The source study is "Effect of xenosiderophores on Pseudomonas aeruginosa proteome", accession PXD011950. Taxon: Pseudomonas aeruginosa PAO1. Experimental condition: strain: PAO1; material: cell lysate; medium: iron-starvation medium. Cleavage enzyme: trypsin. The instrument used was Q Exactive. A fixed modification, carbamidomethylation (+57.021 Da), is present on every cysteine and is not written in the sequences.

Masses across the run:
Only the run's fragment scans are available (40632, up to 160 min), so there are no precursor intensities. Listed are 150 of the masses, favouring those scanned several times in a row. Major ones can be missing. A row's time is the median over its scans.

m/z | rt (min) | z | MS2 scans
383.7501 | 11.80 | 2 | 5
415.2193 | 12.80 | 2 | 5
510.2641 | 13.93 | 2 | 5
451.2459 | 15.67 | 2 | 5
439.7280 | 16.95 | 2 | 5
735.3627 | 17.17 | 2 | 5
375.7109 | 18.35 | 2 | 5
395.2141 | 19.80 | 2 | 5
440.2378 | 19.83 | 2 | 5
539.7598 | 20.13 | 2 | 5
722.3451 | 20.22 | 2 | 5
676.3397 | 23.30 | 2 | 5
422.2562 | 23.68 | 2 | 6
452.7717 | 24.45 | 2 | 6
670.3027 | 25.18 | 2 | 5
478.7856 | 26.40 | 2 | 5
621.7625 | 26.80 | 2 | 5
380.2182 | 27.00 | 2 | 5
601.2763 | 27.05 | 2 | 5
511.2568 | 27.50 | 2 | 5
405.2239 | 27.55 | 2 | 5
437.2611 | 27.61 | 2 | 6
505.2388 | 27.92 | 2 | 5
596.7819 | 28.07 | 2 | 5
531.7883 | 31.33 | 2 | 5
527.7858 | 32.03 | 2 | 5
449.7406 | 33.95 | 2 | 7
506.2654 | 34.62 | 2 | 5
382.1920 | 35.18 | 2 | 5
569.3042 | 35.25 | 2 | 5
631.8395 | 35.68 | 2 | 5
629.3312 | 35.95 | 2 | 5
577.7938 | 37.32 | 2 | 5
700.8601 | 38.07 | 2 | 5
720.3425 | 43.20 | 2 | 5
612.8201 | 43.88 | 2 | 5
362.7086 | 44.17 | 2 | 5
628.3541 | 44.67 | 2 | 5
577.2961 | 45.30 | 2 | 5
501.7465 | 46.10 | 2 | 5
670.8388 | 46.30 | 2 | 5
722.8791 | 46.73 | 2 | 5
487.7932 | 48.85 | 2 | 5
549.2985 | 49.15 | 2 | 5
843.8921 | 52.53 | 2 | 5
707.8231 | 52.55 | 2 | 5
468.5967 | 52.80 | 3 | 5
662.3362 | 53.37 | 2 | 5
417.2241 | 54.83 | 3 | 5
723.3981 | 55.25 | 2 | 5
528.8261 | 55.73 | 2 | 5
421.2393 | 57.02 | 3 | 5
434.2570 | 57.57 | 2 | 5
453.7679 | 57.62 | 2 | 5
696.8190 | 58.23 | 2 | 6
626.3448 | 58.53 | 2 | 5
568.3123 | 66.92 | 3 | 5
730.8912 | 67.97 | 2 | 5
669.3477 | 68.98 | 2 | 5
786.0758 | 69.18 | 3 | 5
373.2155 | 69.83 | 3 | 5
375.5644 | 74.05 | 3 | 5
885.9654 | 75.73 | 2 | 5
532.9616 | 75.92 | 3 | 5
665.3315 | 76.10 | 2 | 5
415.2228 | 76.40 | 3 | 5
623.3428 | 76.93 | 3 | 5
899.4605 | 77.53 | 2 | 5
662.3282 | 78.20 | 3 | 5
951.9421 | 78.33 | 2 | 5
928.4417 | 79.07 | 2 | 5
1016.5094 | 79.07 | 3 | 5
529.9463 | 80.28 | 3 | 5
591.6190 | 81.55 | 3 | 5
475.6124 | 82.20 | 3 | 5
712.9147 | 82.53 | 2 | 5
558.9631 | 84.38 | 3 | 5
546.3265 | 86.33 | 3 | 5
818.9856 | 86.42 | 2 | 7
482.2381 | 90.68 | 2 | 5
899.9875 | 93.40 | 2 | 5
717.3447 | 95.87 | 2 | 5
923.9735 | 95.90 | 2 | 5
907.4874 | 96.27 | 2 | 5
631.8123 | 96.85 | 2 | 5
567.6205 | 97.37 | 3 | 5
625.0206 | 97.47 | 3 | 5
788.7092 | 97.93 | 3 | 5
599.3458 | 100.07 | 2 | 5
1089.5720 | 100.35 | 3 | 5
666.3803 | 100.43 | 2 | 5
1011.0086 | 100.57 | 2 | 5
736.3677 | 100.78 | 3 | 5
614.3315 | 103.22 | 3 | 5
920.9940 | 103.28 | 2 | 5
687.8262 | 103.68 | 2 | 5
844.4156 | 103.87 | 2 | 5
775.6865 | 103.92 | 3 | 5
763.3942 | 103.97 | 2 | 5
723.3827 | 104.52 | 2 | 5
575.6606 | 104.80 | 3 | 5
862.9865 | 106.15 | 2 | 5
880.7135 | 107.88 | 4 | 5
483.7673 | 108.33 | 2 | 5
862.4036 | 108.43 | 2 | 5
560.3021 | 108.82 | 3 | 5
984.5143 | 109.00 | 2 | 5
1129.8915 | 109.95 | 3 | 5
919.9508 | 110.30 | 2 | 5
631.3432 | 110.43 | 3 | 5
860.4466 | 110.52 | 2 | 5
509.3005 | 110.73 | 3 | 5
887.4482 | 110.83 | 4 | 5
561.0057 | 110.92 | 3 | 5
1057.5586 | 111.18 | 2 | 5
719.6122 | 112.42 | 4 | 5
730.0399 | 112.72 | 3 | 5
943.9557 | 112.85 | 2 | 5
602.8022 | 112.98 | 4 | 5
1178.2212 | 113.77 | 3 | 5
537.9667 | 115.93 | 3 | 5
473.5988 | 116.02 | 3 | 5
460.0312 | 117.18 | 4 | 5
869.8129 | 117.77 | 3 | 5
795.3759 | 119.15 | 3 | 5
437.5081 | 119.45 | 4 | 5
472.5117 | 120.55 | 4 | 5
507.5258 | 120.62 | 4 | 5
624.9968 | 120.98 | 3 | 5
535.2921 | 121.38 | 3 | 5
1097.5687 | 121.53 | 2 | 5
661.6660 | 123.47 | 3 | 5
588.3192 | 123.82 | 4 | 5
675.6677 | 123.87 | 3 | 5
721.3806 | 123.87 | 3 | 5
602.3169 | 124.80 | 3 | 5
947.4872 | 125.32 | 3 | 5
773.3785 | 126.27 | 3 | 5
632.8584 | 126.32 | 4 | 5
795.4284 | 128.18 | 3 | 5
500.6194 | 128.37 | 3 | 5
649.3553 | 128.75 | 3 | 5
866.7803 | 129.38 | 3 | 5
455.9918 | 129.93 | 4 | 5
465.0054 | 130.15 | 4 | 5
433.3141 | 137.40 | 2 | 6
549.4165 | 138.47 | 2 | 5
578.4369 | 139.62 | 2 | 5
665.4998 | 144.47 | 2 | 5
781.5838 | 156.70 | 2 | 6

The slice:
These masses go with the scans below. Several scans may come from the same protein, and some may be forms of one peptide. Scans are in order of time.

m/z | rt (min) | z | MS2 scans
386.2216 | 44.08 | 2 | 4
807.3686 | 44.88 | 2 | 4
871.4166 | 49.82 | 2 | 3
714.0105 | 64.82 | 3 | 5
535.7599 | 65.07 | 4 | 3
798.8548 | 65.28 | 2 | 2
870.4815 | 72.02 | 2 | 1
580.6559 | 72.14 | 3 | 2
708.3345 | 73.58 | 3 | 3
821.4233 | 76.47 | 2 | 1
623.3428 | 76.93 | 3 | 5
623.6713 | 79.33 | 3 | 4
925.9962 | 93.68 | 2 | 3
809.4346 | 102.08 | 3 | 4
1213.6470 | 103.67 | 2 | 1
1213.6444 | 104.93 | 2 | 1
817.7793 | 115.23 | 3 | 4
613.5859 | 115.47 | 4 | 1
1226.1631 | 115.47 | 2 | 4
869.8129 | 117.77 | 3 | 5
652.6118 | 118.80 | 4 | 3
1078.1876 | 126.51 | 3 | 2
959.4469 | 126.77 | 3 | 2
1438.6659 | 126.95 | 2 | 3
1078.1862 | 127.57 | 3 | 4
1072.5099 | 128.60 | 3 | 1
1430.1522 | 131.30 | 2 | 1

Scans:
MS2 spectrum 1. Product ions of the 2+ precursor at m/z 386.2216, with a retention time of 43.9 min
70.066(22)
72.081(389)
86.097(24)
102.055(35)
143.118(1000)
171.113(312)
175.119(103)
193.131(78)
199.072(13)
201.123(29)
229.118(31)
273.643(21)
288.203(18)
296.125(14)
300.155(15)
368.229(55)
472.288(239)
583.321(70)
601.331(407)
Fragment ions:
175.119 y1 +R
288.203 y2 +L
472.288 y4 +SP
601.331 y5 +E
171.113 b2 +AV
300.155 b3 +E
368.229 y3-NH3
583.321 y5-H2O
143.118 a2
201.123 int VE-CO
229.118 int VE
70.066 imm P
72.081 imm V
86.097 imm L/I
102.055 imm E
Ranking:
  AVESPLR (prob. 90%)
Protein: Chaperonin GroEL (groEL, P30718)

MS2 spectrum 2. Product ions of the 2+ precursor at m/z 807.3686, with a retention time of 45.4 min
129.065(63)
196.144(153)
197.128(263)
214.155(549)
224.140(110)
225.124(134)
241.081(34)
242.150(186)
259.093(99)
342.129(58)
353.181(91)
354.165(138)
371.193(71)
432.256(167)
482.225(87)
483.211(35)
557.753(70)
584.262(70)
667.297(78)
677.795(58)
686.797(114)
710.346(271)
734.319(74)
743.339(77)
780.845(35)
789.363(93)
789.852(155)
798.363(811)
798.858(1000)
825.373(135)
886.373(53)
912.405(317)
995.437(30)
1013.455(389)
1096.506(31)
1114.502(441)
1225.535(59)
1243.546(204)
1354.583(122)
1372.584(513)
Fragment ions:
432.256 y3 +REK
710.346 y5 +YD
825.373 y6 +D
912.405 y7 +S
1013.455 y8 +T
1114.502 y9 +T
557.753 y9++
1243.546 y10 +E
1372.584 y11 +E
686.797 y11++
743.339 y12++ +I
242.150 b2 +QI
371.193 b3 +E
789.363 b7
734.319 b12++
995.437 y8-H2O
1225.535 y10-H2O
1354.583 y11-H2O
677.795 y11-H2O++
224.140 b2-H2O
225.124 b2-NH3
353.181 b3-H2O
354.165 b3-NH3
482.225 b4-H2O
483.211 b4-NH3
584.262 b5-NH3
886.373 b8-H2O
214.155 a2
798.363 p-H2O++
798.858 p-NH3++
241.081 int EE-H2O
259.093 int EE
Ranking:
  QIEETTSDYDREK (prob. 99%)
Protein: Chaperonin GroEL (groEL, P30718)

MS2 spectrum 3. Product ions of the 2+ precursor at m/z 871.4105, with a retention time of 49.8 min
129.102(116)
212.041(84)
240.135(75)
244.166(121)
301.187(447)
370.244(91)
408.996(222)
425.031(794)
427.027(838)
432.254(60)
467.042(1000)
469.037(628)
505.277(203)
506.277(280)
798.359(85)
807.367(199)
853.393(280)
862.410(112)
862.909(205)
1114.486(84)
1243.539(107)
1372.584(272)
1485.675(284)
Relative to scan 2, the neutral mass is about 128.08 Da heavier. The peaks in common include scan 2's y3, y9, y10 and y11. Moved by the same mass, divided by the ion's charge: that scan's b12++ to 798.359 (b13++ here), y12++ to 807.367 (y13++ here).
Fragment ions:
432.254 y3 +REK
1114.486 y9
1243.539 y10 +E
1372.584 y11 +E
1485.675 y12 +I
807.367 y13++ +Q
370.244 b3 +KQI
798.359 b13++
129.102 y1-H2O
240.135 b2-NH3
862.410 p-H2O++
862.909 p-NH3++
Ranking:
  KQIEETTSDYDREK (prob. 90%)
Protein: Chaperonin GroEL (groEL, P30718)

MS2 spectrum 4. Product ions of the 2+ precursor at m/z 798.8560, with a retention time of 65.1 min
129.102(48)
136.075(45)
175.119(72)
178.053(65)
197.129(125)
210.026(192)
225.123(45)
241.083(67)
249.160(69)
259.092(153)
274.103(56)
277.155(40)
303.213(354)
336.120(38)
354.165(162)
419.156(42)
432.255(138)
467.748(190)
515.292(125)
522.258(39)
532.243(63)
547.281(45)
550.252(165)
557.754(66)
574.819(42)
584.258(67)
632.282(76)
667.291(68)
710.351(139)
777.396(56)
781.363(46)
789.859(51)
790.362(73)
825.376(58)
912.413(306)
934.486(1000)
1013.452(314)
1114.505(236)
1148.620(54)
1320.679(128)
Compared with scan 2, this peptide measures about 17.03 Da lighter. Recurring here: scan 2's y3, y5, y6, y7, y8, y9 and y9++. Shifted by that mass: scan 2's b2 to 225.123, b3 to 354.165.
Fragment ions:
432.255 y3 +REK
547.281 y4 +D
710.351 y5 +Y
825.376 y6 +D
912.413 y7 +S
1013.452 y8 +T
1114.505 y9 +T
557.754 y9++
225.123 b2 +[Gln->pyro-Glu]-QI
354.165 b3 +E
584.258 b5 +ET
129.102 y1-H2O
667.291 b6-H2O
197.129 a2
789.859 p-H2O++
136.075 imm Y
790.362 p-H2O++ iso1
Ranking:
  [Gln->pyro-Glu]-QIEETTSDYDREK (prob. 99%)
Protein: Chaperonin GroEL (groEL, P30718)
Likely co-fragmented peptide: IYGDTIPGHQPDKR (2+, m/z 798.91): y1 175.119, b2 277.155, y2 303.213, y4 515.292, b5 550.252, y8 934.486, y10 1148.620

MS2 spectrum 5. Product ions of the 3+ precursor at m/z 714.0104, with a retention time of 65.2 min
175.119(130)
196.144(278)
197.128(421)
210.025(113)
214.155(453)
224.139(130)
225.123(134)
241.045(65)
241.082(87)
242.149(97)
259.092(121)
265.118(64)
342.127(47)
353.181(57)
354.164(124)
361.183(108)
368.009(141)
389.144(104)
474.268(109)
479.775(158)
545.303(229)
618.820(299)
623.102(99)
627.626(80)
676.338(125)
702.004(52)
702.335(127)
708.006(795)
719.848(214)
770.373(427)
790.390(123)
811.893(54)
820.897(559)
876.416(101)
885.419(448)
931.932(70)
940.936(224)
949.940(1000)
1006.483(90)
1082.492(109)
Relative to scan 2, the neutral mass is about 526.29 Da heavier. The peaks in common include scan 2's b2. Moved by the same mass, divided by the ion's charge: that scan's y9++ to 820.897 (y13++ here), y11++ to 949.940 (y15++ here), y12++ to 1006.483 (y16++ here).
Fragment ions:
175.119 y1 +R
545.303 y4 +LQE
479.775 y7++ +REK
618.820 y9++ +YD
676.338 y10++ +D
719.848 y11++ +S
770.373 y12++ +T
820.897 y13++ +T
885.419 y14++ +E
949.940 y15++ +E
1006.483 y16++ +I
242.149 b2 +QI
702.335 b6
811.893 y13-H2O++
876.416 y14-H2O++
940.936 y15-H2O++
224.139 b2-H2O
225.123 b2-NH3
353.181 b3-H2O
354.164 b3-NH3
214.155 a2
708.006 p-H2O+++
241.082 int EE-H2O
259.092 int EE
Ranking:
  QIEETTSDYDREKLQER (prob. 99%)
Protein: Chaperonin GroEL (groEL, P30718)

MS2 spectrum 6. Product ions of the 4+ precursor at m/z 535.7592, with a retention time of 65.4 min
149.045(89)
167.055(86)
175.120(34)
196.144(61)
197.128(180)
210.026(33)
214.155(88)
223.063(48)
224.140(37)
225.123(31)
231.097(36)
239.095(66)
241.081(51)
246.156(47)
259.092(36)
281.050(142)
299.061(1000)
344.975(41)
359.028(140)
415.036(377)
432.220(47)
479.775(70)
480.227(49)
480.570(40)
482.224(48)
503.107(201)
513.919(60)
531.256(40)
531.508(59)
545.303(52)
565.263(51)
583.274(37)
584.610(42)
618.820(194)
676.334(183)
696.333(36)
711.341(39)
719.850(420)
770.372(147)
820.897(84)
The same neutral mass as scan 5, in a different charge state and at about the same time. Recurring here: that scan's y1, y4, y7++, y9++, y10++, y11++, y12++ and y13++.
Fragment ions:
175.120 y1 +R
432.220 y3 +QE
545.303 y4 +L
479.775 y7++ +REK
618.820 y9++ +YD
676.334 y10++ +D
719.850 y11++ +S
770.372 y12++ +T
513.919 y12+++
820.897 y13++ +T
711.341 y11-NH3++
224.140 b2-H2O
225.123 b2-NH3
482.224 b4-H2O
583.274 b5-H2O
214.155 a2
531.256 p-H2O++++
531.508 p-NH3++++
Ranking:
  QIEETTSDYDREKLQER (prob. 99%)
Protein: Chaperonin GroEL (groEL, P30718)

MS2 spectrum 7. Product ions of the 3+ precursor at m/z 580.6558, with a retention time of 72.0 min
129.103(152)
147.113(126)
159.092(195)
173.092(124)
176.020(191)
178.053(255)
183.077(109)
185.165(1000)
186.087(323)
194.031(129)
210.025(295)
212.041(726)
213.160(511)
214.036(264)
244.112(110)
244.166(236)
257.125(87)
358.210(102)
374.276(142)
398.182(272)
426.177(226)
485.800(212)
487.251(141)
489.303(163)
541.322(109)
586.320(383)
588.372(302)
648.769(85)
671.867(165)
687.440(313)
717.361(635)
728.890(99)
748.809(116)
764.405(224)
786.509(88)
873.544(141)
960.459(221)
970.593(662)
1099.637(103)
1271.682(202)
Fragment ions:
147.113 y1 +K
374.276 y3 +KV
489.303 y4 +D
588.372 y5 +V
687.440 y6 +V
786.509 y7 +V
873.544 y8 +S
970.593 y9 +P
485.800 y9++
1099.637 y10 +E
1271.682 y12 +GD
671.867 y13++ +A
728.890 y14++ +N
764.405 y15++ +A
213.160 b2 +IV
129.103 y1-H2O
541.322 y10-H2O++
185.165 a2
186.087 int AN
257.125 int ANA
Ranking:
  IVANAGDEPSVVVDKVK (prob. 99%)
Protein: Chaperonin GroEL (groEL, P30718)

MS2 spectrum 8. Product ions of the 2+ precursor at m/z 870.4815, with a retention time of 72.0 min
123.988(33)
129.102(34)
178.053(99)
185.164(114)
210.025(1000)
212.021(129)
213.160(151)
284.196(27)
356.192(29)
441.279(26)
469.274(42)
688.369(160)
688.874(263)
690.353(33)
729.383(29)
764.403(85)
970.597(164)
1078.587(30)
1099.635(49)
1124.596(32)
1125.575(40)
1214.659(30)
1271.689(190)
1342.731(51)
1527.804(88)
Same neutral mass as scan 7, at another charge and at about the same time. Shared peaks include scan 7's b2, y9, y10, y12 and y15++.
Fragment ions:
970.597 y9
1099.635 y10 +E
1214.659 y11 +D
1271.689 y12 +G
1342.731 y13 +A
1527.804 y15 +AN
764.403 y15++
213.160 b2 +IV
284.196 b3 +A
469.274 b5 +NA
129.102 y1-H2O
185.164 a2
441.279 a5
356.192 int VANA
Ranking:
  IVANAGDEPSVVVDKVK (prob. 90%)
Protein: Chaperonin GroEL (groEL, P30718)

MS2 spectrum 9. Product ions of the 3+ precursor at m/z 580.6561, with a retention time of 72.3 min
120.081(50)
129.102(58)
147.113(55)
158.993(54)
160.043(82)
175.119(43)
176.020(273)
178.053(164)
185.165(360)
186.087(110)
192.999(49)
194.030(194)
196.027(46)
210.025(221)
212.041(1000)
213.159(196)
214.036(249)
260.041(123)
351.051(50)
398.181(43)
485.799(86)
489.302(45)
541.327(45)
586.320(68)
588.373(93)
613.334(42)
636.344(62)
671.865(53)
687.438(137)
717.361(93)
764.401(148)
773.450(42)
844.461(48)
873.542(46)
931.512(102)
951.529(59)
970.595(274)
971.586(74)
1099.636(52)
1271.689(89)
The same precursor as scan 7 and at about the same time. Shared peaks include scan 7's y6, y8, y9, y9++, y10, y12, y13++ and y15++.
Fragment ions:
147.113 y1 +K
489.302 y4 +DKV
588.373 y5 +V
687.438 y6 +V
873.542 y8 +SV
970.595 y9 +P
485.799 y9++
1099.636 y10 +E
1271.689 y12 +GD
636.344 y12++
671.865 y13++ +A
764.401 y15++ +AN
213.159 b2 +IV
129.102 y1-H2O
185.165 a2
Ranking:
  IVANAGDEPSVVVDKVK (prob. 99%)
Protein: Chaperonin GroEL (groEL, P30718)

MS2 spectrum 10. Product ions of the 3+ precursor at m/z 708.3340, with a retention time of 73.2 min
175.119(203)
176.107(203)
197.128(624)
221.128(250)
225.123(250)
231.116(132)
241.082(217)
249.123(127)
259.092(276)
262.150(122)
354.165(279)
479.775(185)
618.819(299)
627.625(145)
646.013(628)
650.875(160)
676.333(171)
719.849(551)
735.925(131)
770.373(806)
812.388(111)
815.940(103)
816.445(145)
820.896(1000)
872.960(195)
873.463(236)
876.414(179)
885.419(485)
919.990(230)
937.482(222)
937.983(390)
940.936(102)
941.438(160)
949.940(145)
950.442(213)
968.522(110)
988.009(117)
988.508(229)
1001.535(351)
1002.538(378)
Compared with scan 6, this peptide measures about 17.03 Da lighter. Shared peaks include that scan's y1, y7++, y9++, y10++, y11++, y12++ and y13++.
Fragment ions:
175.119 y1 +R
479.775 y7++
618.819 y9++ +YD
676.333 y10++ +D
719.849 y11++ +S
770.373 y12++ +T
820.896 y13++ +T
885.419 y14++ +E
949.940 y15++ +E
225.123 b2 +[Gln->pyro-Glu]-QI
354.165 b3 +E
812.388 y13-NH3++
876.414 y14-H2O++
940.936 y15-H2O++
197.128 a2
241.082 int EE-H2O
259.092 int EE
941.438 y15-H2O++ iso1
950.442 y15++ iso1
Ranking:
  [Gln->pyro-Glu]-QIEETTSDYDREKLQER (prob. 99%)
Protein: Chaperonin GroEL (groEL, P30718)

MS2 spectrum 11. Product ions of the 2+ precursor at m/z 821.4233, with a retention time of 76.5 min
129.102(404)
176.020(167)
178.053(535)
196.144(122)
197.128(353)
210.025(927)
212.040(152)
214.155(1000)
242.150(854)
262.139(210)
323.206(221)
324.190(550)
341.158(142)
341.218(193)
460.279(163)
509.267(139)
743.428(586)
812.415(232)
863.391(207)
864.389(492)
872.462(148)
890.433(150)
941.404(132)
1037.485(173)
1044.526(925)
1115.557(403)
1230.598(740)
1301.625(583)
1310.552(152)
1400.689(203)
Fragment ions:
262.139 y2 +DK
460.279 y4 +VV
743.428 y7 +PSV
872.462 y8 +E
1044.526 y10 +GD
1115.557 y11 +A
1230.598 y12 +N[Deamidated]
1301.625 y13 +A
1400.689 y14 +V
242.150 b2 +QI
341.218 b3 +V
129.102 y1-H2O
323.206 b3-H2O
324.190 b3-NH3
509.267 b5-H2O
214.155 a2
812.415 p-H2O++
Ranking:
  QIVAN[Deamidated]AGDEPSVVVDK (prob. 99%)
Protein: Chaperonin GroEL (groEL, P30718)

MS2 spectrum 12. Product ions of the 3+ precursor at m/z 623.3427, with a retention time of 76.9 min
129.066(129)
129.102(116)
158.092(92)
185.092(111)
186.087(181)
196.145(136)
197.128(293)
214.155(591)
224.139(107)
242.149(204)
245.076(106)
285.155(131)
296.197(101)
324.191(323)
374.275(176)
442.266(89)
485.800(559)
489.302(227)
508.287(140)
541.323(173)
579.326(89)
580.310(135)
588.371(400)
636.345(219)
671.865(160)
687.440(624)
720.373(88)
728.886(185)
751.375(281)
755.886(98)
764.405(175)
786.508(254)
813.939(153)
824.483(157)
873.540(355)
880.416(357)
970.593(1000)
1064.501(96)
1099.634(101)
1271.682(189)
Compared with scan 8, the neutral mass is about 128.06 Da heavier. Shared peaks include scan 8's y9, y10, y12 and y15++.
Fragment ions:
374.275 y3 +KVK
489.302 y4 +D
588.371 y5 +V
687.440 y6 +V
786.508 y7 +V
873.540 y8 +S
970.593 y9 +P
485.800 y9++
1099.634 y10 +E
1271.682 y12 +GD
636.345 y12++
671.865 y13++ +A
728.886 y14++ +N
764.405 y15++ +A
813.939 y16++ +V
242.149 b2 +QI
129.102 y1-H2O
720.373 y14-NH3++
755.886 y15-NH3++
224.139 b2-H2O
324.191 b3-NH3
508.287 b5-H2O
579.326 b6-H2O
580.310 b6-NH3
751.375 b8-H2O
880.416 b9-H2O
1064.501 b11-H2O
214.155 a2
129.066 int AG
158.092 int AN-CO
185.092 int PS
186.087 int AN
245.076 int DE
285.155 int VAN
442.266 int VVDK
Ranking:
  QIVANAGDEPSVVVDKVK (prob. 99%)
Protein: Chaperonin GroEL (groEL, P30718)

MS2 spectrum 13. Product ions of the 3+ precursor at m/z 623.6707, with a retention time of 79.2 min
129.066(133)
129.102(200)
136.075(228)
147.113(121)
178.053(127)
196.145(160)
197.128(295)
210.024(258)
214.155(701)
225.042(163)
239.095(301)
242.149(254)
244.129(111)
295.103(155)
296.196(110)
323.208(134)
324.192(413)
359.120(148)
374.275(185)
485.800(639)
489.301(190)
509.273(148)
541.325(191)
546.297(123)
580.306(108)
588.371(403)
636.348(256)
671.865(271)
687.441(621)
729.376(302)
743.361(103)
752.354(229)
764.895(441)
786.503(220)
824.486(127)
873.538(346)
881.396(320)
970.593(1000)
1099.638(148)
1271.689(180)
Relative to scan 12, the neutral mass is about 0.98 Da heavier. The peaks in common include scan 12's y7, y8, y9, y9++, y10, y12, y12++ and y13++. Shifted by that mass, divided by the ion's charge: that scan's y14++ to 729.376, y15++ to 764.895.
Fragment ions:
147.113 y1 +K
374.275 y3 +KV
489.301 y4 +D
588.371 y5 +V
687.441 y6 +V
786.503 y7 +V
873.538 y8 +S
970.593 y9 +P
485.800 y9++
1099.638 y10 +E
1271.689 y12 +GD
636.348 y12++
671.865 y13++ +A
729.376 y14++ +N[Deamidated]
764.895 y15++ +A
242.149 b2 +QI
129.102 y1-H2O
323.208 b3-H2O
324.192 b3-NH3
509.273 b5-H2O
580.306 b6-H2O
752.354 b8-H2O
881.396 b9-H2O
214.155 a2
129.066 int AG
244.129 int DK
359.120 int N[Deamidated]AGD
Ranking:
  QIVAN[Deamidated]AGDEPSVVVDKVK (prob. 99%)
Protein: Chaperonin GroEL (groEL, P30718)

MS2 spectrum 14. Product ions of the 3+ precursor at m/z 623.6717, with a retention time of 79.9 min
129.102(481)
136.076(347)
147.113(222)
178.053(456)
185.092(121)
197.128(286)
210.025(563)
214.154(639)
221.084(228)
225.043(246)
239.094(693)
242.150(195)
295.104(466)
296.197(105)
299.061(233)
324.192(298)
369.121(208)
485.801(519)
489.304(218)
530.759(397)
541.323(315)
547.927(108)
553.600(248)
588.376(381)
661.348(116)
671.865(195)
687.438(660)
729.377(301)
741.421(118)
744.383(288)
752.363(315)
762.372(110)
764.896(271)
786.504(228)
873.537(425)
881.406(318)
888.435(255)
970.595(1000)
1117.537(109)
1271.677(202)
Same precursor as scan 13. Recurring here: scan 13's y7, y8, y9, y9++, y12, y13++, y14++ and y15++.
Fragment ions:
147.113 y1 +K
489.304 y4 +DKV
588.376 y5 +V
687.438 y6 +V
786.504 y7 +V
873.537 y8 +S
970.595 y9 +P
485.801 y9++
1271.677 y12 +GDE
671.865 y13++ +A
729.377 y14++ +N[Deamidated]
764.896 y15++ +A
242.150 b2 +QI
129.102 y1-H2O
324.192 b3-NH3
752.363 b8-H2O
881.406 b9-H2O
214.154 a2
185.092 int PS
Ranking:
  QIVAN[Deamidated]AGDEPSVVVDKVK (prob. 99%)
Protein: Chaperonin GroEL (groEL, P30718)

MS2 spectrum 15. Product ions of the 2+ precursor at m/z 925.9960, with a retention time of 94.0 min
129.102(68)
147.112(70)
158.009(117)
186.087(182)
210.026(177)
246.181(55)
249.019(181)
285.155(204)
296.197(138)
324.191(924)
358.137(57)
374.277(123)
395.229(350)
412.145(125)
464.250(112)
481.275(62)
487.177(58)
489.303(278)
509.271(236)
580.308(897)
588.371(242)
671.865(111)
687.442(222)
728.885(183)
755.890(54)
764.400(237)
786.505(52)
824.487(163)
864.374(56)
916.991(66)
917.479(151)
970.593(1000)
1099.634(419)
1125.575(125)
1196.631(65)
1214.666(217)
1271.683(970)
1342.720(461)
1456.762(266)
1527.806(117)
Relative to scan 12, this peptide measures about 17.03 Da lighter. The peaks in common include scan 12's y6, y7, y9, y10, y12, y13++, y14++ and y15++.
Fragment ions:
147.112 y1 +K
246.181 y2 +V
374.277 y3 +K
489.303 y4 +D
588.371 y5 +V
687.442 y6 +V
786.505 y7 +V
970.593 y9 +PS
1099.634 y10 +E
1214.666 y11 +D
1271.683 y12 +G
1342.720 y13 +A
671.865 y13++
1456.762 y14 +N
728.885 y14++
1527.806 y15 +A
764.400 y15++
324.191 b3 +[Gln->pyro-Glu]-QIV
395.229 b4 +A
509.271 b5 +N
580.308 b6 +A
129.102 y1-H2O
755.890 y15-NH3++
864.374 b9-NH3
296.197 a3
481.275 a5
916.991 p-H2O++
917.479 p-NH3++
186.087 int AN
285.155 int VAN
358.137 int NAGD
Ranking:
  [Gln->pyro-Glu]-QIVANAGDEPSVVVDKVK (prob. 99%)
Protein: Chaperonin GroEL (groEL, P30718)

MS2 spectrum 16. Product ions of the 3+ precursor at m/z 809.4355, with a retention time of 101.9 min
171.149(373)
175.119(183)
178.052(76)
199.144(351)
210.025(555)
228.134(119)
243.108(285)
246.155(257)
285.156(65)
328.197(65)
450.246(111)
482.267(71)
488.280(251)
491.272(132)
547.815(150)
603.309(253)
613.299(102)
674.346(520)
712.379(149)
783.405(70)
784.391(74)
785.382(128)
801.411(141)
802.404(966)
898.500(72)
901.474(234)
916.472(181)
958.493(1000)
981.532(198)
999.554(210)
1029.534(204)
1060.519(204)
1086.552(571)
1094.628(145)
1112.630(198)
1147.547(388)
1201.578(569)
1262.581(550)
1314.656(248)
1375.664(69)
Fragment ions:
175.119 y1 +R
246.155 y2 +A
488.280 y4 +IE
603.309 y5 +D
674.346 y6 +A
802.404 y7 +Q
901.474 y8 +V
958.493 y9 +G
1029.534 y10 +A
1086.552 y11 +G
1201.578 y12 +D
1314.656 y13 +I
199.144 b2 +VV
898.500 b8
999.554 b9 +T
1112.630 b10 +I
784.391 y7-H2O
785.382 y7-NH3
981.532 b9-H2O
491.272 b9-H2O++
1094.628 b10-H2O
547.815 b10-H2O++
171.149 a2
228.134 int IN
285.156 int GVQ
Ranking:
  VVINKENTTIIDGAGVQADIEAR (prob. 99%)
Protein: Chaperonin GroEL (groEL, P30718)

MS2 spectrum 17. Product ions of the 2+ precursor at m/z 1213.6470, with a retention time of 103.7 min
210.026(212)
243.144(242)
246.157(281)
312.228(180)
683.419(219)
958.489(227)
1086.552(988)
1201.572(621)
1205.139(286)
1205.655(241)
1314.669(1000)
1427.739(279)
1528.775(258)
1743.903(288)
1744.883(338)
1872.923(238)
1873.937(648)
Same neutral mass as scan 16, at another charge, but 2 min later. Shared peaks include that scan's y2, y9, y11, y12 and y13.
Fragment ions:
246.157 y2 +AR
958.489 y9
1086.552 y11 +GA
1201.572 y12 +D
1314.669 y13 +I
1427.739 y14 +I
1528.775 y15 +T
1743.903 y17 +NT
1872.923 y18 +E
312.228 b3 +VVI
683.419 b6 +NKE
1205.139 p-NH3++
243.144 int NK
Ranking:
  VVINKENTTIIDGAGVQADIEAR (prob. 90%)
Protein: Chaperonin GroEL (groEL, P30718)

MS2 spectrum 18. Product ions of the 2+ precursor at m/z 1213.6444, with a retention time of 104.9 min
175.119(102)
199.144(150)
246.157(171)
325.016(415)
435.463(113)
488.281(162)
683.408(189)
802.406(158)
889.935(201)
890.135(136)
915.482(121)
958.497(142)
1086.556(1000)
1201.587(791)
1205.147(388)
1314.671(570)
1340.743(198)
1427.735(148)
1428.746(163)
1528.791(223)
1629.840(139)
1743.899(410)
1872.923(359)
The same precursor as scan 17. Recurring here: scan 17's y9, y11, y12, y13, y14, y15, y17 and y18.
Fragment ions:
175.119 y1 +R
246.157 y2 +A
488.281 y4 +IE
802.406 y7 +QAD
958.497 y9 +GV
1086.556 y11 +GA
1201.587 y12 +D
1314.671 y13 +I
1427.735 y14 +I
1528.791 y15 +T
1629.840 y16 +T
1743.899 y17 +N
1872.923 y18 +E
199.144 b2 +VV
683.408 b6
1340.743 b12
1205.147 p-NH3++
1428.746 y14 iso1
Ranking:
  VVINKENTTIIDGAGVQADIEAR (prob. 99%)
Protein: Chaperonin GroEL (groEL, P30718)

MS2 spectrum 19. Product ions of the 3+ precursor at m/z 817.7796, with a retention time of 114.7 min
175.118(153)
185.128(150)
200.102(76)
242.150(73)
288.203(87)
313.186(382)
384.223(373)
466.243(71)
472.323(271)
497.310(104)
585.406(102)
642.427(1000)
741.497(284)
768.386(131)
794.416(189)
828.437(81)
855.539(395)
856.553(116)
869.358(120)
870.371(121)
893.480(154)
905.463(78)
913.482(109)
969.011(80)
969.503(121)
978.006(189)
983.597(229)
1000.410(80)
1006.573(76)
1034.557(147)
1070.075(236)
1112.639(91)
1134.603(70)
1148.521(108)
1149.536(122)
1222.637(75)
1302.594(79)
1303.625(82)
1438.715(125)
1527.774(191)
Fragment ions:
175.118 y1 +R
288.203 y2 +L
472.323 y4 +AL
585.406 y5 +I
642.427 y6 +G
741.497 y7 +V
855.539 y8 +N
983.597 y9 +Q
1112.639 y10 +E
1527.774 y14
828.437 y15++ +K
913.482 y17++ +GL
978.006 y18++ +E
1034.557 y19++ +I
1070.075 y20++ +A
185.128 b2 +AL
313.186 b3 +Q
384.223 b4 +A
497.310 b5 +I
969.011 y18-H2O++
969.503 y18-NH3++
200.102 int QA
242.150 int LQ
Ranking:
  ALQAIEGLKGDNEEQNVGIALLR (prob. 99%)
Protein: Chaperonin GroEL (groEL, P30718)
Likely co-fragmented peptide: VPSESELVSQLGFSR (2+, m/z 817.92): y4 466.243, y7 794.416, y8 893.480, y11 1222.637, y13 1438.715

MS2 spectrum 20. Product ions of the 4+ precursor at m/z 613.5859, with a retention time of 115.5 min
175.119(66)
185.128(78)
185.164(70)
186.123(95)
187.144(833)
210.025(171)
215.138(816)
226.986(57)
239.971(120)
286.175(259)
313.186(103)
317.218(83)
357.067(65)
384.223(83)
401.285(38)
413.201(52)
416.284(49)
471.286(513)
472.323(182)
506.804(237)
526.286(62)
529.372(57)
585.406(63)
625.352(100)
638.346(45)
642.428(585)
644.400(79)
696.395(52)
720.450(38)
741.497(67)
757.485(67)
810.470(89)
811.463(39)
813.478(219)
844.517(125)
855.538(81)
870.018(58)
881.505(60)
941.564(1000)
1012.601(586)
The same neutral mass as scan 19, at another charge. Recurring here: that scan's b3, b4, y1, y4, y5, y6, y7 and y8.
Fragment ions:
175.119 y1 +R
401.285 y3 +LL
472.323 y4 +A
585.406 y5 +I
642.428 y6 +G
741.497 y7 +V
855.538 y8 +N
185.128 b2 +AL
313.186 b3 +Q
384.223 b4 +A
Ranking:
  ALQAIEGLKGDNEEQNVGIALLR (prob. 90%)
Protein: Chaperonin GroEL (groEL, P30718)

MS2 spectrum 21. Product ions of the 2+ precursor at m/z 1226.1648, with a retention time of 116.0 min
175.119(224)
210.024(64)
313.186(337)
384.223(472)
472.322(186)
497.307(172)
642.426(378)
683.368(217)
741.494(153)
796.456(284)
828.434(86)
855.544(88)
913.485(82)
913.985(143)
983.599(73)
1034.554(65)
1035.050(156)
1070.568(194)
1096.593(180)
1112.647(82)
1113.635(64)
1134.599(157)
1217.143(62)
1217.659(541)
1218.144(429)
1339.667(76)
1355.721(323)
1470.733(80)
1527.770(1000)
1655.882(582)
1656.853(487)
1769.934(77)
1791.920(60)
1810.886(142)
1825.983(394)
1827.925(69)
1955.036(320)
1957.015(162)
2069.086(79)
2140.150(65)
Same neutral mass as scan 20, in a different charge state. Shared peaks include scan 20's b3, b4, y1, y4, y6, y7 and y8.
Fragment ions:
175.119 y1 +R
472.322 y4 +ALL
642.426 y6 +GI
741.494 y7 +V
855.544 y8 +N
983.599 y9 +Q
1112.647 y10 +E
1355.721 y12 +NE
1470.733 y13 +D
1527.770 y14 +G
1655.882 y15 +K
828.434 y15++
1825.983 y17 +GL
913.485 y17++
1955.036 y18 +E
1034.554 y19++ +I
313.186 b3 +ALQ
384.223 b4 +A
497.307 b5 +I
683.368 b7 +EG
796.456 b8 +L
1096.593 b11 +KGD
1339.667 b13 +NE
1217.143 p-H2O++
1217.659 p-NH3++
913.985 y17++ iso1
1035.050 y19++ iso1
Ranking:
  ALQAIEGLKGDNEEQNVGIALLR (prob. 99%)
Protein: Chaperonin GroEL (groEL, P30718)

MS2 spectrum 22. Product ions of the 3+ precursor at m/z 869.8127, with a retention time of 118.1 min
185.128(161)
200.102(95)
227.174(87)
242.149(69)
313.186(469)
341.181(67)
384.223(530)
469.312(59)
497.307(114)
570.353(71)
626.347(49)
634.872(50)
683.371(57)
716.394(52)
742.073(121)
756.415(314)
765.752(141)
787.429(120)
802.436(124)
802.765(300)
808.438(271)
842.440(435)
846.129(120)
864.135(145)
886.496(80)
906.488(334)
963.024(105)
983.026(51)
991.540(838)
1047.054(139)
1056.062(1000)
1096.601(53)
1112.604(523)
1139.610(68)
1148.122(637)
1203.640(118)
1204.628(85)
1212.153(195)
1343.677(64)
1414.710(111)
Against scan 19, this peptide measures about 156.10 Da heavier. Shared peaks include scan 19's b2, b3, b4 and b5. Moved by the same mass, divided by the ion's charge: that scan's y15++ to 906.488 (y16++ here), y17++ to 991.540 (y18++ here), y18++ to 1056.062 (y19++ here), y19++ to 1112.604 (y20++ here), y20++ to 1148.122 (y21++ here).
Fragment ions:
570.353 y10++
634.872 y11++ +E
756.415 y13++ +NE
842.440 y15++ +GD
906.488 y16++ +K
963.024 y17++ +L
991.540 y18++ +G
1056.062 y19++ +E
1112.604 y20++ +I
1148.122 y21++ +A
765.752 y21+++
1212.153 y22++ +Q
808.438 y22+++
846.129 y23+++ +L
185.128 b2 +AL
313.186 b3 +Q
384.223 b4 +A
497.307 b5 +I
626.347 b6 +E
683.371 b7 +G
1096.601 b11
983.026 y18-NH3++
1047.054 y19-H2O++
1139.610 y21-NH3++
1203.640 y22-NH3++
469.312 a5
864.135 p-NH3+++
200.102 int QA
227.174 int LL
242.149 int LQ
Ranking:
  ALQAIEGLKGDNEEQNVGIALLRR (prob. 90%)
Protein: Chaperonin GroEL (groEL, P30718)

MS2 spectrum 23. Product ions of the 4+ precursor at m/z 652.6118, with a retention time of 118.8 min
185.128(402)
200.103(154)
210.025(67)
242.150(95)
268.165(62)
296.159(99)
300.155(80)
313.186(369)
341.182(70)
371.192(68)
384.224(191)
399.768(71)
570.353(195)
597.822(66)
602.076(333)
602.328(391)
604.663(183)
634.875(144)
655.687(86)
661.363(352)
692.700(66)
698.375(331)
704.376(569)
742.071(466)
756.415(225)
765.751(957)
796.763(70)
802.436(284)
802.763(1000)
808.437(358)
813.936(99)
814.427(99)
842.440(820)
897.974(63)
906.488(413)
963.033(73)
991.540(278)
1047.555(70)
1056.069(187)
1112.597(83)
Same neutral mass as scan 22, in a different charge state. The peaks in common include scan 22's y15++, y16++, y17++, y18++, y19++, y20++, y21+++ and y22+++.
Fragment ions:
399.768 y7++
570.353 y10++ +QNV
634.875 y11++ +E
756.415 y13++ +NE
813.936 y14++ +D
842.440 y15++ +G
906.488 y16++ +K
604.663 y16+++
963.033 y17++ +L
991.540 y18++ +G
661.363 y18+++
1056.069 y19++ +E
704.376 y19+++
1112.597 y20++ +I
742.071 y20+++
765.751 y21+++ +A
808.437 y22+++ +Q
185.128 b2 +AL
313.186 b3 +Q
384.224 b4 +A
897.974 y16-NH3++
1047.555 y19-NH3++
296.159 b3-NH3
200.103 int QA
242.150 int LQ
300.155 int IEG
371.192 int AIEG
Ranking:
  ALQAIEGLKGDNEEQNVGIALLRR (prob. 99%)
Protein: Chaperonin GroEL (groEL, P30718)

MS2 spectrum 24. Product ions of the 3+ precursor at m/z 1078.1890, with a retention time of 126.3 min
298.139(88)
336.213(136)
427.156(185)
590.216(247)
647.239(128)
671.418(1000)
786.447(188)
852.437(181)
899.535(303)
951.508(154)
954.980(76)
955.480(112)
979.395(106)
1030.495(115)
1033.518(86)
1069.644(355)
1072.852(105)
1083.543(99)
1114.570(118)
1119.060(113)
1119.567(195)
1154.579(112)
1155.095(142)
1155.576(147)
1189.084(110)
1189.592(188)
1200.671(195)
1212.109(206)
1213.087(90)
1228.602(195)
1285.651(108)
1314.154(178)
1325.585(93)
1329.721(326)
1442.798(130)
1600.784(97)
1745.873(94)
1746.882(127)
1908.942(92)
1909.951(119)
Fragment ions:
671.418 y6
336.213 y6++
786.447 y7 +D
899.535 y8 +L
1069.644 y10 +GI
1200.671 y11 +M
1329.721 y12 +E
1442.798 y13 +I
1745.873 y16 +GDM
1908.942 y17 +Y
954.980 y17++
1083.543 y20++ +TGV
1119.060 y21++ +A
1154.579 y22++ +A
427.156 b5-NH3
590.216 b6-NH3
647.239 b7-NH3
979.395 b10-NH3
955.480 y17++ iso1
1119.567 y21++ iso1
1746.882 y16 iso1
1909.951 y17 iso1
Ranking:
  QGSGNYGFNAATGVYGDMIEMGILDPAKVTR (prob. 90%)
Protein: Chaperonin GroEL (groEL, P30718)
Likely co-fragmented peptide: EMGETGLLGATIPEAYGGSGLNYVCYGLIAR (3+, m/z 1078.19): y7 852.437, y8 951.508, y9 1114.570, y10 1228.602

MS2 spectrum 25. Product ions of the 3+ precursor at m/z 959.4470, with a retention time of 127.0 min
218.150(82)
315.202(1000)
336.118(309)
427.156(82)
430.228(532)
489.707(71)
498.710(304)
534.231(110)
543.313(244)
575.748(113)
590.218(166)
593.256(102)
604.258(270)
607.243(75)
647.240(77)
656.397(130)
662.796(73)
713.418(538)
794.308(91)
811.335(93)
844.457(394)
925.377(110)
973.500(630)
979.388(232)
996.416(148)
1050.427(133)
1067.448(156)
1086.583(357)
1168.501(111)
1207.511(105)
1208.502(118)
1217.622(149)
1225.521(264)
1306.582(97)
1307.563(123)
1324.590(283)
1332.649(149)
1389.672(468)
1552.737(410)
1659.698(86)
Relative to scan 24, this peptide measures about 356.23 Da lighter. Shifted by that mass: scan 24's y7 to 430.228 (y4 here), y8 to 543.313 (y5 here), y10 to 713.418 (y7 here), y11 to 844.457 (y8 here), y12 to 973.500 (y9 here).
Fragment ions:
218.150 y2 +AK
315.202 y3 +P
430.228 y4 +D
543.313 y5 +L
656.397 y6 +I
713.418 y7 +G
844.457 y8 +M
973.500 y9 +E
1086.583 y10 +I
1217.622 y11 +M
1332.649 y12 +D
1389.672 y13 +G
1552.737 y14 +Y
607.243 b6
811.335 b8 +GF
925.377 b9 +N
996.416 b10 +A
1067.448 b11 +A
1168.501 b12 +T
1225.521 b13 +G
1324.590 b14 +V
1659.698 b17 +YGD
427.156 b5-NH3
590.218 b6-NH3
647.240 b7-NH3
794.308 b8-NH3
979.388 b10-NH3
1050.427 b11-NH3
1207.511 b13-H2O
1208.502 b13-NH3
1306.582 b14-H2O
1307.563 b14-NH3
336.118 int YGD
Ranking:
  QGSGNYGFNAATGVYGDMIEMGILDPAK (prob. 99%)
Protein: Chaperonin GroEL (groEL, P30718)

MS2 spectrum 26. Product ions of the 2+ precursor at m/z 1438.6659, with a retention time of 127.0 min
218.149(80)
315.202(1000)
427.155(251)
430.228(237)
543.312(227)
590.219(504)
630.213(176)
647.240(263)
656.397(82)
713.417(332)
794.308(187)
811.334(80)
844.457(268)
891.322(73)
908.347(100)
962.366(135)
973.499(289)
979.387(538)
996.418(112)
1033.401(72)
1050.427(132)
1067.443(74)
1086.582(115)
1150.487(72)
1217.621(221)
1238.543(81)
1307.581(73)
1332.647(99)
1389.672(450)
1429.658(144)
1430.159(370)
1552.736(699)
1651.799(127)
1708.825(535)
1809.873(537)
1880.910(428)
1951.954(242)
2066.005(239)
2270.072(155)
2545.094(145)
Same neutral mass as scan 25, at another charge and at about the same time. Recurring here: scan 25's y7, y8, y9, y10, y11, y12, y13 and y14.
Fragment ions:
218.149 y2 +AK
315.202 y3 +P
430.228 y4 +D
543.312 y5 +L
656.397 y6 +I
713.417 y7 +G
844.457 y8 +M
973.499 y9 +E
1086.582 y10 +I
1217.621 y11 +M
1332.647 y12 +D
1389.672 y13 +G
1552.736 y14 +Y
1651.799 y15 +V
1708.825 y16 +G
1809.873 y17 +T
1880.910 y18 +A
1951.954 y19 +A
2270.072 y22 +GFN
811.334 b8
996.418 b10 +NA
1067.443 b11 +A
427.155 b5-NH3
590.219 b6-NH3
647.240 b7-NH3
794.308 b8-NH3
908.347 b9-NH3
979.387 b10-NH3
1050.427 b11-NH3
1150.487 b12-H2O
2545.094 b25-NH3
1429.658 p-H2O++
1430.159 p-NH3++
Ranking:
  QGSGNYGFNAATGVYGDMIEMGILDPAK (prob. 99%)
Protein: Chaperonin GroEL (groEL, P30718)

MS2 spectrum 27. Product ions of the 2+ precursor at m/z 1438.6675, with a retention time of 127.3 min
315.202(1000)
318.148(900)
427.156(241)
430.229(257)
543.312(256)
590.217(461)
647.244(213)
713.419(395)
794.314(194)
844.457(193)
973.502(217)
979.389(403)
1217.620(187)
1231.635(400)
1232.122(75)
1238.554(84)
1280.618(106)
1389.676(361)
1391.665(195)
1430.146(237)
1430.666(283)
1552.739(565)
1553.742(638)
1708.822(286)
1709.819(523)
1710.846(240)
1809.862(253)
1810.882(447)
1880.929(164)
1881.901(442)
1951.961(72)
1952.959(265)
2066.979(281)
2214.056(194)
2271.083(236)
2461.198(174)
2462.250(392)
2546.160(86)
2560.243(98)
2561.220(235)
The same neutral mass as scan 25, at another charge and at about the same time. Shared peaks include that scan's y4, y5, y7, y8, y9, y11, y13 and y14.
Fragment ions:
315.202 y3 +PAK
430.229 y4 +D
543.312 y5 +L
713.419 y7 +GI
844.457 y8 +M
973.502 y9 +E
1217.620 y11 +MI
1389.676 y13 +GD
1552.739 y14 +Y
1708.822 y16 +GV
1809.862 y17 +T
1880.929 y18 +A
1951.961 y19 +A
427.156 b5-NH3
590.217 b6-NH3
647.244 b7-NH3
794.314 b8-NH3
979.389 b10-NH3
1430.146 p-NH3++
1553.742 y14 iso1
1709.819 y16 iso1
Ranking:
  QGSGNYGFNAATGVYGDMIEMGILDPAK (prob. 90%)
Protein: Chaperonin GroEL (groEL, P30718)

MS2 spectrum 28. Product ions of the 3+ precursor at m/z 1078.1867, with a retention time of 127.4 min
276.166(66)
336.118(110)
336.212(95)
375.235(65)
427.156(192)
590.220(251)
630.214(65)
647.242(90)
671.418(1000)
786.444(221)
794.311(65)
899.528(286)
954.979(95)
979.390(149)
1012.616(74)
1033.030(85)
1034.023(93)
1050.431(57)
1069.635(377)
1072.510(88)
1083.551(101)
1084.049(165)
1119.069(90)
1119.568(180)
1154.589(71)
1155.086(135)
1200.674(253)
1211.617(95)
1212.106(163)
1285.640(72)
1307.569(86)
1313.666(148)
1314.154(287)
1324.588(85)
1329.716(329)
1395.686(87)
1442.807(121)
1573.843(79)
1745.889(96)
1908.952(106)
The same precursor as scan 24. The peaks in common include that scan's y12, y13, y16, y17, y17++, y20++, y21++ and y22++.
Fragment ions:
276.166 y2 +TR
375.235 y3 +V
671.418 y6 +PAK
336.212 y6++
786.444 y7 +D
899.528 y8 +L
1012.616 y9 +I
1069.635 y10 +G
1200.674 y11 +M
1329.716 y12 +E
1442.807 y13 +I
1573.843 y14 +M
1745.889 y16 +GD
1908.952 y17 +Y
954.979 y17++
1033.030 y19++ +GV
1083.551 y20++ +T
1119.069 y21++ +A
1154.589 y22++ +A
1211.617 y23++ +N
1324.588 b14
427.156 b5-NH3
590.220 b6-NH3
647.242 b7-NH3
794.311 b8-NH3
979.390 b10-NH3
1050.431 b11-NH3
1307.569 b14-NH3
1072.510 p-NH3+++
336.118 int YGD
1084.049 y20++ iso1
1119.568 y21++ iso1
1155.086 y22++ iso1
Ranking:
  QGSGNYGFNAATGVYGDMIEMGILDPAKVTR (prob. 99%)
Protein: Chaperonin GroEL (groEL, P30718)

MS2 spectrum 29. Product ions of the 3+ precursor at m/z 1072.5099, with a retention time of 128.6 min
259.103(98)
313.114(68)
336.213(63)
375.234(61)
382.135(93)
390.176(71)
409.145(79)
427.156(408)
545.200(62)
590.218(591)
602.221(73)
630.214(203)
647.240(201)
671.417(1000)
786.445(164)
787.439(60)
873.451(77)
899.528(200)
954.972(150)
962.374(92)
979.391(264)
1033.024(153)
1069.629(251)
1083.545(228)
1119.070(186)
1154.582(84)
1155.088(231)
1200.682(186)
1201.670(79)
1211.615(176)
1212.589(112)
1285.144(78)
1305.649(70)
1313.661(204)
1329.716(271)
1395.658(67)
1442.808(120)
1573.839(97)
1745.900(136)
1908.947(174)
Relative to scan 28, this peptide measures about 17.03 Da lighter. Recurring here: that scan's y16, y17, y17++, y19++, y20++, y21++, y22++ and y23++.
Fragment ions:
375.234 y3 +VTR
671.417 y6 +PAK
336.213 y6++
786.445 y7 +D
899.528 y8 +L
1069.629 y10 +GI
1200.682 y11 +M
1329.716 y12 +E
1442.808 y13 +I
1573.839 y14 +M
1745.900 y16 +GD
873.451 y16++
1908.947 y17 +Y
954.972 y17++
1033.024 y19++ +GV
1083.545 y20++ +T
1119.070 y21++ +A
1154.582 y22++ +A
1211.615 y23++ +N
1285.144 y24++ +F
1313.661 y25++ +G
313.114 b4
427.156 b5 +N
590.218 b6 +Y
647.240 b7 +G
979.391 b10 +FNA
409.145 b5-H2O
630.214 b7-NH3
962.374 b10-NH3
259.103 int SGN
390.176 int GFNA
Ranking:
  [Gln->pyro-Glu]-QGSGNYGFNAATGVYGDMIEMGILDPAKVTR (prob. 99%)
Protein: Chaperonin GroEL (groEL, P30718)

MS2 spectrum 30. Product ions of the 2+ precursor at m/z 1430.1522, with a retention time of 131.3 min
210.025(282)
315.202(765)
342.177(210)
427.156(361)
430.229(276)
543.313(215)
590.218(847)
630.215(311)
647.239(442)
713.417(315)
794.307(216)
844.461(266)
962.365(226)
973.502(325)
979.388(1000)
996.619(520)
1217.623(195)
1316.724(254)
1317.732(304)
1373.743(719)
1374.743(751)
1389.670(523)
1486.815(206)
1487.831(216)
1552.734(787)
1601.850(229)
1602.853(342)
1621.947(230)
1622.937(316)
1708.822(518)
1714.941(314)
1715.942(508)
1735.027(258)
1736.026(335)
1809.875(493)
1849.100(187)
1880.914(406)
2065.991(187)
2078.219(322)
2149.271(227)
Against scan 26, the neutral mass is about 17.03 Da lighter. Shared peaks include that scan's y8, y9, y11, y13, y14, y16, y17 and y18. Shifted by that mass: scan 26's b8 to 794.307, b10 to 979.388.
Fragment ions:
315.202 y3 +PAK
430.229 y4 +D
543.313 y5 +L
713.417 y7 +GI
844.461 y8 +M
973.502 y9 +E
1217.623 y11 +MI
1389.670 y13 +GD
1552.734 y14 +Y
1708.822 y16 +GV
1809.875 y17 +T
1880.914 y18 +A
2065.991 y20 +NA
427.156 b5
590.218 b6 +Y
647.239 b7 +G
794.307 b8 +F
979.388 b10 +NA
630.215 b7-NH3
962.365 b10-NH3
Ranking:
  [Gln->pyro-Glu]-QGSGNYGFNAATGVYGDMIEMGILDPAK (prob. 99%)
Protein: Chaperonin GroEL (groEL, P30718)
Likely co-fragmented peptide: AIAEVADDDMILDIGPQTAAQFAELLK (2+, m/z 1429.73): y12 1316.724, y13 1373.743, y14 1486.815, y15 1601.850, y16 1714.941

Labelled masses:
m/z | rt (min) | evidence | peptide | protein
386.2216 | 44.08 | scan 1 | AVESPLR | groEL
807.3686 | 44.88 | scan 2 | QIEETTSDYDREK | groEL
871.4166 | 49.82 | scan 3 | KQIEETTSDYDREK | groEL
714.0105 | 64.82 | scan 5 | QIEETTSDYDREKLQER | groEL
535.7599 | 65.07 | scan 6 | QIEETTSDYDREKLQER | groEL
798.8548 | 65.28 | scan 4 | [Gln->pyro-Glu]-QIEETTSDYDREK | groEL
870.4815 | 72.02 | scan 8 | IVANAGDEPSVVVDKVK | groEL
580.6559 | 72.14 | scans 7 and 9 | IVANAGDEPSVVVDKVK | groEL
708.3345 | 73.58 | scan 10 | [Gln->pyro-Glu]-QIEETTSDYDREKLQER | groEL
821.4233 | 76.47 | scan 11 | QIVAN[Deamidated]AGDEPSVVVDK | groEL
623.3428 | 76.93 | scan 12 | QIVANAGDEPSVVVDKVK | groEL
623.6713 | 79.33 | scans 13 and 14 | QIVAN[Deamidated]AGDEPSVVVDKVK | groEL
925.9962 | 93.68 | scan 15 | [Gln->pyro-Glu]-QIVANAGDEPSVVVDKVK | groEL
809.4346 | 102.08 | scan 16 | VVINKENTTIIDGAGVQADIEAR | groEL
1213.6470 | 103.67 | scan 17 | VVINKENTTIIDGAGVQADIEAR | groEL
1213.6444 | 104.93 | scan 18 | VVINKENTTIIDGAGVQADIEAR | groEL
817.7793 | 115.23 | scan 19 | ALQAIEGLKGDNEEQNVGIALLR | groEL
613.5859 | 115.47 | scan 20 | ALQAIEGLKGDNEEQNVGIALLR | groEL
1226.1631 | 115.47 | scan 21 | ALQAIEGLKGDNEEQNVGIALLR | groEL
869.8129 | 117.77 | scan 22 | ALQAIEGLKGDNEEQNVGIALLRR | groEL
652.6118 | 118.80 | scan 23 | ALQAIEGLKGDNEEQNVGIALLRR | groEL
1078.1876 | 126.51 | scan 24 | QGSGNYGFNAATGVYGDMIEMGILDPAKVTR | groEL
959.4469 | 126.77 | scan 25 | QGSGNYGFNAATGVYGDMIEMGILDPAK | groEL
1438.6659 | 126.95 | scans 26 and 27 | QGSGNYGFNAATGVYGDMIEMGILDPAK | groEL
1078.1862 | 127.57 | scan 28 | QGSGNYGFNAATGVYGDMIEMGILDPAKVTR | groEL
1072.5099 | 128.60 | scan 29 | [Gln->pyro-Glu]-QGSGNYGFNAATGVYGDMIEMGILDPAKVTR | groEL
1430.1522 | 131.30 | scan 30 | [Gln->pyro-Glu]-QGSGNYGFNAATGVYGDMIEMGILDPAK | groEL

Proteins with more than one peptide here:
- Scans 1, 2, 3, 4, 5, 6, 7, 8, 9, 10, 11, 12, 13, 14, 15, 16, 17, 18, 19, 20, 21, 22, 23, 24, 25, 26, 27, 28, 29 and 30: 12 peptides of Chaperonin GroEL (groEL, P30718). These scans cover residues 323-345, 351-368 and 422-501 of its 547 residues.